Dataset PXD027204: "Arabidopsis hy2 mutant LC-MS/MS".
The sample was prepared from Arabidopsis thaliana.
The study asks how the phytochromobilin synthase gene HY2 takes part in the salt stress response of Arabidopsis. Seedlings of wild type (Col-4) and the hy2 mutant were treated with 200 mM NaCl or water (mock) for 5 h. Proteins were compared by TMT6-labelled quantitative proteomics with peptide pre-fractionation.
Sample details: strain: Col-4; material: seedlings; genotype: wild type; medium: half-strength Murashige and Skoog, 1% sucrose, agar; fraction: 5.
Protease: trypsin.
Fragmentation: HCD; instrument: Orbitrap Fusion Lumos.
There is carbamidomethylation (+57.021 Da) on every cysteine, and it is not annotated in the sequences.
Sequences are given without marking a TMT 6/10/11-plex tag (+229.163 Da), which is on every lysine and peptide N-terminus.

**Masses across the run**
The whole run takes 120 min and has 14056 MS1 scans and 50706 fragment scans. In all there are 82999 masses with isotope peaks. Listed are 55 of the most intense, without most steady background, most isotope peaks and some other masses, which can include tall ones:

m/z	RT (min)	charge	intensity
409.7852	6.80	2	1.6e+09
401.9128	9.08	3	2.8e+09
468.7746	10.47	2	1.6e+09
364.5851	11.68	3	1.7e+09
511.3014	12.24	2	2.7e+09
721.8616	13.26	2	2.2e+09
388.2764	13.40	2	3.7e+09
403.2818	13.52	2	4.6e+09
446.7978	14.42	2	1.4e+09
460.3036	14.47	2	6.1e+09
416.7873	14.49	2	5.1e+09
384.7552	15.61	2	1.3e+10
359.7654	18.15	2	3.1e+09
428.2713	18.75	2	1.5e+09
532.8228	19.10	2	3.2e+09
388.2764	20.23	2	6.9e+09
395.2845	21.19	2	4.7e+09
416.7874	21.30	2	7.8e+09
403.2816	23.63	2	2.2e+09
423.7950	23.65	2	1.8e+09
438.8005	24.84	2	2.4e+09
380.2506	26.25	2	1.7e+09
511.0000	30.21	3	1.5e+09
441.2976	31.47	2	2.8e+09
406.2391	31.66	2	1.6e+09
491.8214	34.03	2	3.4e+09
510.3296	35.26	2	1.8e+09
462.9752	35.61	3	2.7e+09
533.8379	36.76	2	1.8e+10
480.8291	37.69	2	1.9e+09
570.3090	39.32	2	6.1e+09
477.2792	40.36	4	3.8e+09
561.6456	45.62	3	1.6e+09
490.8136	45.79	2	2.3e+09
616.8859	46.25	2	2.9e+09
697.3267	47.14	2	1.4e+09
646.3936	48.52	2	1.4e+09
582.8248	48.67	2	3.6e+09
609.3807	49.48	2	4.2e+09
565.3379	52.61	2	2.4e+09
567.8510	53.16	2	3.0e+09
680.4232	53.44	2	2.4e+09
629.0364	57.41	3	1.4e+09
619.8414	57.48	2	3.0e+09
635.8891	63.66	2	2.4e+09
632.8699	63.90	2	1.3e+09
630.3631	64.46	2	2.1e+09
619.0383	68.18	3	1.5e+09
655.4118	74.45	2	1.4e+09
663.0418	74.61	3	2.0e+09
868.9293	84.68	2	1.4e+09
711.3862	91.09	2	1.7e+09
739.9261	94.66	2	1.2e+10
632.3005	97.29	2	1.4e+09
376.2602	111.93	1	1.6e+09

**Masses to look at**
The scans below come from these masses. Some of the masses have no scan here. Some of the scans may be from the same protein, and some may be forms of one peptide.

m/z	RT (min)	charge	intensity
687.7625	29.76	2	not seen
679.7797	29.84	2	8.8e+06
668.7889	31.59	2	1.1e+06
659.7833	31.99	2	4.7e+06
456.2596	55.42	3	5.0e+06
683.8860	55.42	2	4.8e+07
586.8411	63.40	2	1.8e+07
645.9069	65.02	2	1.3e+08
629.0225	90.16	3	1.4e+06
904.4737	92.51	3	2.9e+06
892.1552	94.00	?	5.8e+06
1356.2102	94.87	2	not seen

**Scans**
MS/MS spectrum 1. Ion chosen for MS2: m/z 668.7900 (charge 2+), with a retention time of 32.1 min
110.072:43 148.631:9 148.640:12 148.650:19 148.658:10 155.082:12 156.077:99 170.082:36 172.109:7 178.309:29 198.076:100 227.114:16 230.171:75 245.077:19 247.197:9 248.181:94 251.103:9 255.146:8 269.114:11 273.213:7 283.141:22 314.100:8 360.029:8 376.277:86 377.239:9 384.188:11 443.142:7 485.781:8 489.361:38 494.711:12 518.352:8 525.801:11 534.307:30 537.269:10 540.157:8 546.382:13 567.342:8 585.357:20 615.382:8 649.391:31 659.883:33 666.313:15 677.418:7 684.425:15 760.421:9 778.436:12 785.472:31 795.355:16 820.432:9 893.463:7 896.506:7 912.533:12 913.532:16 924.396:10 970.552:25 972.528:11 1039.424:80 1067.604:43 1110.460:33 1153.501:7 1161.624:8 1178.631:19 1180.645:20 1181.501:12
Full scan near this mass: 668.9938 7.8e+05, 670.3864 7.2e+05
What each peak is:
110.072 imm H
156.077 y1
227.114 y2
230.171 intact tag
377.239 b1
537.269 b2
666.313 b3
795.355 b4
924.396 b5
1039.424 b6
1110.460 b7
1153.501 a8
1181.501 b8
Call: FCEEEDAAH 99%

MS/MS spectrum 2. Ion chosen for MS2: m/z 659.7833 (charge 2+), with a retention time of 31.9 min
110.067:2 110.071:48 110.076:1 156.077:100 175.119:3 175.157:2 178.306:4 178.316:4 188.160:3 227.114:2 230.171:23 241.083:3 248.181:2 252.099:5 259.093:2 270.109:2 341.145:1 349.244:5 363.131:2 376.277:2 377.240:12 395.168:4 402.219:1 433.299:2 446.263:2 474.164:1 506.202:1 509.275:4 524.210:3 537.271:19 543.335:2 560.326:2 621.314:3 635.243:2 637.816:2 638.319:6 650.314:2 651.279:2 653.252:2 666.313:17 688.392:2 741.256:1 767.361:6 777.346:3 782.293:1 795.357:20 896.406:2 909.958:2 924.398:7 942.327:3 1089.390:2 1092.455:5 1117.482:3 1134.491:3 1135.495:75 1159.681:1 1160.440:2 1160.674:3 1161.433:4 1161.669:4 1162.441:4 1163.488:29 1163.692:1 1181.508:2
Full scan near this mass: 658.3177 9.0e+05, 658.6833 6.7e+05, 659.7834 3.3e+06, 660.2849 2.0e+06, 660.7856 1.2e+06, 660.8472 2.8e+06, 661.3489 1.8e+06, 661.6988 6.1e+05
Against scan 1, the neutral mass is about 18.01 Da lighter. The peaks in common include that scan's b1, b2, b3, b4, b5, y1 and y2. Shifted by that mass: that scan's b7 to 1092.455, b8 to 1163.488.
What each peak is:
110.071 imm H
156.077 y1
227.114 y2
230.171 intact tag
241.083 internal EE-H2O
259.093 internal EE
349.244 a1
377.240 b1
395.168 y4
506.202 y5-H2O
509.275 a2
524.210 y5
537.271 b2
635.243 y6-H2O
638.319 a3
653.252 y6
666.313 b3
767.361 a4
777.346 b4-H2O
782.293 y7
795.357 b4
896.406 a5
924.398 b5
942.327 y8
1092.455 b7
1135.495 a8
1163.488 b8
Call: FCEEED(-18.01)AAH 90%

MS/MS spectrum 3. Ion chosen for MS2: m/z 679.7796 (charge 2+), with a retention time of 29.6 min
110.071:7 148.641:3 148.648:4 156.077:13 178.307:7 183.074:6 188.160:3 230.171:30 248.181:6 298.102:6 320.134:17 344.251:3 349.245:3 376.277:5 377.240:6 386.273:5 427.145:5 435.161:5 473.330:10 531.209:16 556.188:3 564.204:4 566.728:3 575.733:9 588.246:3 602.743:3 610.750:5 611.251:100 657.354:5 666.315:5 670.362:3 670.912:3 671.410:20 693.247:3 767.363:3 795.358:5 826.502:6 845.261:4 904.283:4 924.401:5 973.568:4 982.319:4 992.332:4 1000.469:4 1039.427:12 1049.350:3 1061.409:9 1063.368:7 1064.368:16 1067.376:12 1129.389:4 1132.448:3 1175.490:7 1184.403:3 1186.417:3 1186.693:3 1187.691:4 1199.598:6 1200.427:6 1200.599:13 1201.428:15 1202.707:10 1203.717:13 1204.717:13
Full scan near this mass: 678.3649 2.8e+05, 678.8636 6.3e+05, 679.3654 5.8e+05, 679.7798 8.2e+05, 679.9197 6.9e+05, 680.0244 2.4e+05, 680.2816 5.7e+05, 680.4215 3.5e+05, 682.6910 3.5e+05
What each peak is:
110.071 imm H
156.077 y1
230.171 intact tag
349.245 a1
377.240 b1
435.161 y4
564.204 y5
666.315 b3
693.247 y6
767.363 a4
795.358 b4
924.401 b5
982.319 y8
1061.409 b6
1132.448 b7
Call: FCEEEDAAH, carrying a sodium ion in place of a proton (+21.982 Da) at an undetermined site 40%

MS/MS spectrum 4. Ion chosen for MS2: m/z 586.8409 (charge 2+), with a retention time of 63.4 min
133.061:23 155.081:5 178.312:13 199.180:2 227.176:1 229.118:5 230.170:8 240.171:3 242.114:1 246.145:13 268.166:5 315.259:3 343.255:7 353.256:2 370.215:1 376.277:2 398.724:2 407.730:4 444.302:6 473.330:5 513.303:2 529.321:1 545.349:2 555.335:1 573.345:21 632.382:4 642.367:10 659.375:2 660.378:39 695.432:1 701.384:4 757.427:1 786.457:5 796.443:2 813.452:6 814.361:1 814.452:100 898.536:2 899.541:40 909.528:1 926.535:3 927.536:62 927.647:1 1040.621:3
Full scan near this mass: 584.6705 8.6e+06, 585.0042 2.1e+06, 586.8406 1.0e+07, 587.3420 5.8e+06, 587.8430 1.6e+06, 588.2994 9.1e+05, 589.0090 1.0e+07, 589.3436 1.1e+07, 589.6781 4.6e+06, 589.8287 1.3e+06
What each peak is:
133.061 y1
155.081 internal PG
199.180 internal LI-CO
227.176 internal LI
229.118 y2-NH3
230.170 intact tag
242.114 internal SPG
246.145 y2
268.166 internal PGL
315.259 a1
343.255 b1
444.302 b2
513.303 y5
545.349 a3
555.335 b3-H2O
573.345 b3
632.382 a4
642.367 b4-H2O
660.378 b4
757.427 b5
786.457 a6
796.443 b6-H2O
814.452 b6
899.541 a7
909.528 b7-H2O
927.536 b7
1040.621 b8
Call: LTESPGLIN 99%

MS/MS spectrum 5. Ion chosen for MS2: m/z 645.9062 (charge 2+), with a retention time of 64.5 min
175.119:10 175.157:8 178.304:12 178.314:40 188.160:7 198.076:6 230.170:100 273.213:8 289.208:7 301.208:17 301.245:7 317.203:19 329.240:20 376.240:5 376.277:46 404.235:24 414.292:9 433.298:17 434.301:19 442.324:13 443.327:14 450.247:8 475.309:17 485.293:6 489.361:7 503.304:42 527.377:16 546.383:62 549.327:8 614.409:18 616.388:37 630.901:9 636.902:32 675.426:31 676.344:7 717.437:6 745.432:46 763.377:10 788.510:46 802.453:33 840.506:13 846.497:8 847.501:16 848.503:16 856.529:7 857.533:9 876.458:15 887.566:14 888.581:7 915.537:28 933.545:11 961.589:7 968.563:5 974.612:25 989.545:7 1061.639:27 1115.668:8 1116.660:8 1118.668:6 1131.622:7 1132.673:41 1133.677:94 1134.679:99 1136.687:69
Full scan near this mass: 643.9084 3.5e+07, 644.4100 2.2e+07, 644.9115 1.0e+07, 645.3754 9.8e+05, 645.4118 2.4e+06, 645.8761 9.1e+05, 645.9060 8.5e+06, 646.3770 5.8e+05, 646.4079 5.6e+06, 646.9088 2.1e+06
What each peak is:
230.170 intact tag
289.208 a1
317.203 b1
376.240 a2
376.277 y1
404.235 b2
475.309 a3
485.293 b3-H2O
489.361 y2
503.304 b3
546.383 y3
616.388 b4
636.902 precursor-H2O++
675.426 y4
717.437 a5
745.432 b5
788.510 y5
802.453 b6
915.537 b7
974.612 y7
Call: SSVLEGLK 99%

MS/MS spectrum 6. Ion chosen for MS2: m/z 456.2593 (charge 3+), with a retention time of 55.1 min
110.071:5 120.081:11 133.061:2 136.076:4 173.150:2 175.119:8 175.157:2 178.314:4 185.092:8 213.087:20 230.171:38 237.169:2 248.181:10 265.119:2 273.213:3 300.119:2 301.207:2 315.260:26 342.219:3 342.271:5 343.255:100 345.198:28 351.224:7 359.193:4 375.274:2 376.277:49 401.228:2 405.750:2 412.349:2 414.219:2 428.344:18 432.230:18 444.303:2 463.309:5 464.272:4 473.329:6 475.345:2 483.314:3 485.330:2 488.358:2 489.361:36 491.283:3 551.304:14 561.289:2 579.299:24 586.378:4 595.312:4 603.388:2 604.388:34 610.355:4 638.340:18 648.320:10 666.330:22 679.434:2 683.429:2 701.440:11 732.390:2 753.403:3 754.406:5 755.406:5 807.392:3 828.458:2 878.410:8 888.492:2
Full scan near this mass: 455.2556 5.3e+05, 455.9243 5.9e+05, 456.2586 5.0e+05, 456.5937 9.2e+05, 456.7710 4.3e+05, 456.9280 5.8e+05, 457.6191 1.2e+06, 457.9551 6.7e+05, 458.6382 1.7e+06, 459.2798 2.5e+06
What each peak is:
120.081 imm F
185.092 internal SP
213.087 internal PD
230.171 intact tag
300.119 internal SPD
342.219 y4-H2O++
345.198 b1
351.224 y4++
376.277 y1
414.219 b2-H2O
432.230 b2
489.361 y2
551.304 a3
561.289 b3-H2O
579.299 b3
586.378 y3-H2O
604.388 y3
638.340 a4
648.320 b4-H2O
666.330 b4
683.429 y4-H2O
701.440 y4
878.410 b6
Call: N(+0.98)SFSPDLK 99%

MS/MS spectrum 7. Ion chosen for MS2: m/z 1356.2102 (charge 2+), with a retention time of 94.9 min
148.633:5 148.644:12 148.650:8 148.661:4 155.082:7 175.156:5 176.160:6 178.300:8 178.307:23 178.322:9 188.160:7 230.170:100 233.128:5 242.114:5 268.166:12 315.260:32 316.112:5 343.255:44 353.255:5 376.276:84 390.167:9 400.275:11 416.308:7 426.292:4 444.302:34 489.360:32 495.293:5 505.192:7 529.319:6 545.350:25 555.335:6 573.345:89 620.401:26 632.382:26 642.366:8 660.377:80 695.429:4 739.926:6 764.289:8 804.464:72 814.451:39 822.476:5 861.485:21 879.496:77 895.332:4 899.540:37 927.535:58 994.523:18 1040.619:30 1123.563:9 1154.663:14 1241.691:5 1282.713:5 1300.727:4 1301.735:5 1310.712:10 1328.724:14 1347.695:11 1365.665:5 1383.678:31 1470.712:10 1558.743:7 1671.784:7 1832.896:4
Compared with scan 4, the neutral mass is about 1538.74 Da heavier. Shared peaks include that scan's b1, b2, b3, b4, b6, b7 and b8. Shifted by that mass: that scan's y1 to 1671.784 (y12 here).
What each peak is:
155.082 internal PG
230.170 intact tag
242.114 internal SPG
268.166 internal PGL
315.260 a1
343.255 b1
376.276 y1
390.167 internal PYE
416.308 a2
426.292 b2-H2O
444.302 b2
489.360 y2
495.293 internal PGLIN
505.192 internal PYED
545.350 a3
555.335 b3-H2O
573.345 b3
632.382 a4
642.366 b4-H2O
660.377 b4
804.464 y4-H2O
814.451 b6
822.476 y4
879.496 y5
899.540 a7
927.535 b7
994.523 y6
1040.619 b8
1123.563 y7
1154.663 b9
1241.691 b10
1300.727 a11
1301.735 a11 13C
1310.712 b11-H2O
1328.724 b11
1347.695 precursor-NH3++
1365.665 y9-H2O
1383.678 y9
1470.712 y10
1671.784 y12
1832.896 b15
Call: LTESPGLINSSPYEDGWM(+15.99)IK 75%; LTESPGLINSSPYEDGW(+15.99)MIK 25%
Same sequence; the site is what is uncertain.

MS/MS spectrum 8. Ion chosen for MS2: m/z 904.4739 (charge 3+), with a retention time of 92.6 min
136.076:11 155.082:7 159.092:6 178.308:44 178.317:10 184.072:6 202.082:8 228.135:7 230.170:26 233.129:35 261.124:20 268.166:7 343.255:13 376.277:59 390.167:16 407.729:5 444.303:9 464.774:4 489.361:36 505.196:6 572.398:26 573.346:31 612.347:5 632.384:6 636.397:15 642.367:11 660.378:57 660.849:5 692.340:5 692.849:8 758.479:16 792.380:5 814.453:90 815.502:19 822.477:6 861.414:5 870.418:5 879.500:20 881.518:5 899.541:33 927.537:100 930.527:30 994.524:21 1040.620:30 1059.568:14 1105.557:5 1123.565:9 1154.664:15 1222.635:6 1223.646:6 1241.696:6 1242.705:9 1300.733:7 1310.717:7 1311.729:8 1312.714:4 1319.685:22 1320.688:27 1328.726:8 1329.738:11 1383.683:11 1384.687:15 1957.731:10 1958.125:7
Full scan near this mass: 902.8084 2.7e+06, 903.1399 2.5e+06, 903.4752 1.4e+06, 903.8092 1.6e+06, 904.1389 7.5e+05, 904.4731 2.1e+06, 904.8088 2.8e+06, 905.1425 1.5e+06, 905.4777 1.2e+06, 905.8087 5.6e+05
Against scan 4, this peptide measures about 1538.73 Da heavier. Shared peaks include that scan's b1, b2, b3, b4, b6, b7 and b8.
What each peak is:
136.076 imm Y
155.082 internal PG
159.092 imm W
184.072 internal NS-H2O
202.082 internal NS
228.135 internal IN
230.170 intact tag
233.129 internal PY-CO
261.124 internal PY
268.166 internal PGL
343.255 b1
376.277 y1
390.167 internal PYE
444.303 b2
489.361 y2
505.196 internal PYED
572.398 y3-CH4SO
573.346 b3
632.384 a4
636.397 y3
642.367 b4-H2O
660.378 b4
692.340 y9++
758.479 y4-CH4SO
814.453 b6
815.502 y5-CH4SO
822.477 y4
879.500 y5
899.541 a7
927.537 b7
930.527 y6-CH4SO
994.524 y6
1040.620 b8
1059.568 y7-CH4SO
1105.557 y7-H2O
1123.565 y7
1154.664 b9
1222.635 y8-CH4SO
1223.646 y8-CH4SO 13C
1241.696 b10
1242.705 b10 13C
1300.733 a11
1310.717 b11-H2O
1311.729 b11-H2O 13C
1319.685 y9-CH4SO
1320.688 y9-CH4SO 13C
1328.726 b11
1329.738 b11 13C
1383.683 y9
1384.687 y9 13C
Call: LTESPGLINSSPYEDGWM(+15.99)IK 99%

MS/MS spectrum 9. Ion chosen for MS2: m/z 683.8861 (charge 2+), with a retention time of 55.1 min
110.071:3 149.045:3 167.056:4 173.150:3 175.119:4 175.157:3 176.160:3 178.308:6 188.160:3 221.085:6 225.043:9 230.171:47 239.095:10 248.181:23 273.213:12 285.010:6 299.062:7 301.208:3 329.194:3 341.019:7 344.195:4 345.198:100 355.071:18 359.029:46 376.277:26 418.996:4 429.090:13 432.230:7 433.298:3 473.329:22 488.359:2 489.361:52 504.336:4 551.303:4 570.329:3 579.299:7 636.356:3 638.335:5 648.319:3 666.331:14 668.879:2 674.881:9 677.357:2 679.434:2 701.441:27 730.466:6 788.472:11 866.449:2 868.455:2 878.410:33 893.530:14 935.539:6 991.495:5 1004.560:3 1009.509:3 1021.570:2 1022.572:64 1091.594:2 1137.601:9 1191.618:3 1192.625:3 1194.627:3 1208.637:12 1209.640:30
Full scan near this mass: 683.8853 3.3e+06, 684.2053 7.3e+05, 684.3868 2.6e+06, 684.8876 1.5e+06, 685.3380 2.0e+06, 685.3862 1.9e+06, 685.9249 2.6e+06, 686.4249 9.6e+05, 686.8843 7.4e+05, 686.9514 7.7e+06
The same neutral mass as scan 6, at another charge and at about the same time. Recurring here: scan 6's b1, b2, b3, b4, b6, y1, y2 and y4.
What each peak is:
230.171 intact tag
345.198 b1
376.277 y1
432.230 b2
489.361 y2
551.303 a3
579.299 b3
638.335 a4
648.319 b4-H2O
666.331 b4
674.881 precursor-H2O++
701.441 y4
788.472 y5
878.410 b6
935.539 y6
991.495 b7
1004.560 y7-H2O
1022.572 y7
Call: N(+0.98)SFSPDLK 99%

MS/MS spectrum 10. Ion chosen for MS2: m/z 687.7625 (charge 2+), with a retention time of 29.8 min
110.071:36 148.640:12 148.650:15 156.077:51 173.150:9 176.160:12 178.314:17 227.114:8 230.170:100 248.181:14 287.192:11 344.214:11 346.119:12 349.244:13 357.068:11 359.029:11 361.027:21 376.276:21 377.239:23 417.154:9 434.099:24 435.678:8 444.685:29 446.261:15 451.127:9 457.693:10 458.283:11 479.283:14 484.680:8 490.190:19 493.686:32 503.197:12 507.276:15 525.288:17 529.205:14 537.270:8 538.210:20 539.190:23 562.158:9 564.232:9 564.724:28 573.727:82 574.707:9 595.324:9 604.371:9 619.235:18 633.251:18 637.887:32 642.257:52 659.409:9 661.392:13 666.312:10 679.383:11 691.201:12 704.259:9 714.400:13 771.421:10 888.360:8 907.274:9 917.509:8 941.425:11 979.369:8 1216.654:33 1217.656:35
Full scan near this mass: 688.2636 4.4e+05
Against scan 1, the neutral mass is about 37.95 Da heavier. Shared peaks include that scan's b1, b2, b3, y1 and y2.
What each peak is:
110.071 imm H
156.077 y1
227.114 y2
230.170 intact tag
349.244 a1
377.239 b1
451.127 y4
537.270 b2
562.158 y5-H2O
666.312 b3
691.201 y6-H2O
Call: FCEEEDAAH with a calcium ion in place of two protons (+37.947 Da) (unlocalised) 75%

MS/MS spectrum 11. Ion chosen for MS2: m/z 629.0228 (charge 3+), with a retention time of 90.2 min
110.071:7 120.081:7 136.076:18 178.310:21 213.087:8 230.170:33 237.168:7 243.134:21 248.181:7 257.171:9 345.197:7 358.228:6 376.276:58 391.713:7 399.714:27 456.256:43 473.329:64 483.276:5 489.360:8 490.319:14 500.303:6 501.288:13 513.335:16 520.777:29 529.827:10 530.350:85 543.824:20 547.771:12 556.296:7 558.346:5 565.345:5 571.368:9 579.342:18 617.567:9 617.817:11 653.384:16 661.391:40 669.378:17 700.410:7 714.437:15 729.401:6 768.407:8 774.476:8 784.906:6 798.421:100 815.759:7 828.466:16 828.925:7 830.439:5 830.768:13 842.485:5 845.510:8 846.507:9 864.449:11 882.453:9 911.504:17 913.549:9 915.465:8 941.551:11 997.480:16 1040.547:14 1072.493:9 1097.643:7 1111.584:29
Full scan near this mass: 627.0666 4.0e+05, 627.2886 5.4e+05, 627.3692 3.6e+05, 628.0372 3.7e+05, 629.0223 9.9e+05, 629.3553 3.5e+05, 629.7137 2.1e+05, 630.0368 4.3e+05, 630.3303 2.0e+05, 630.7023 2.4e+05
What each peak is:
230.170 intact tag
237.168 y2++
243.134 internal EL
376.276 y1
473.329 y2
483.276 b3-H2O
501.288 b3
530.350 y3
661.391 y4
669.378 b5
774.476 y5
798.421 b6
845.510 y6
911.504 b7
1040.547 b8
1111.584 b9
Call: PSSPAELEALMGPK 99%

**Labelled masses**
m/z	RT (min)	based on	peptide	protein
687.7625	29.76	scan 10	FCEEEDAAH, carrying a calcium ion in place of two protons (+37.947 Da) at an undetermined site (uncertain)	GDH3 (or a close relative), if the peptide is right
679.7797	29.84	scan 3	FCEEEDAAH with a sodium ion in place of a proton (+21.982 Da); the site is not settled (only a guess)	GDH3 (or a close relative), if the peptide is right
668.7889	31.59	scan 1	FCEEEDAAH	GDH3 (or a close relative)
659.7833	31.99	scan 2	FCEEED(-18.01)AAH	GDH3 (or a close relative)
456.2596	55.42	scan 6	N(+0.98)SFSPDLK	CP29A
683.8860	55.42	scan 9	N(+0.98)SFSPDLK	CP29A
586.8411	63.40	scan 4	LTESPGLIN	GDH3 (or a close relative)
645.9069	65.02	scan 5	SSVLEGLK	GDH3
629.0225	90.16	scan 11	PSSPAELEALMGPK	GDH3
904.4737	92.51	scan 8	LTESPGLINSSPYEDGWM(+15.99)IK	GDH3 (or a close relative)
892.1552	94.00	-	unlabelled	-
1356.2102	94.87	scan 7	LTESPGLINSSPYEDGWM(+15.99)IK (site uncertain)	GDH3 (or a close relative)

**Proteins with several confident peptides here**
- Scans 1, 2, 4, 5, 7, 8 and 11: 5 peptides of Glycine cleavage system H protein 3, mitochondrial (GDH3, Q9LQL0). These scans cover residues 36-43, 118-137, 140-153 and 158-166 of its 166 residues. 3 of the peptides could also come from a close relative. Scans 3 and 10 may belong here too.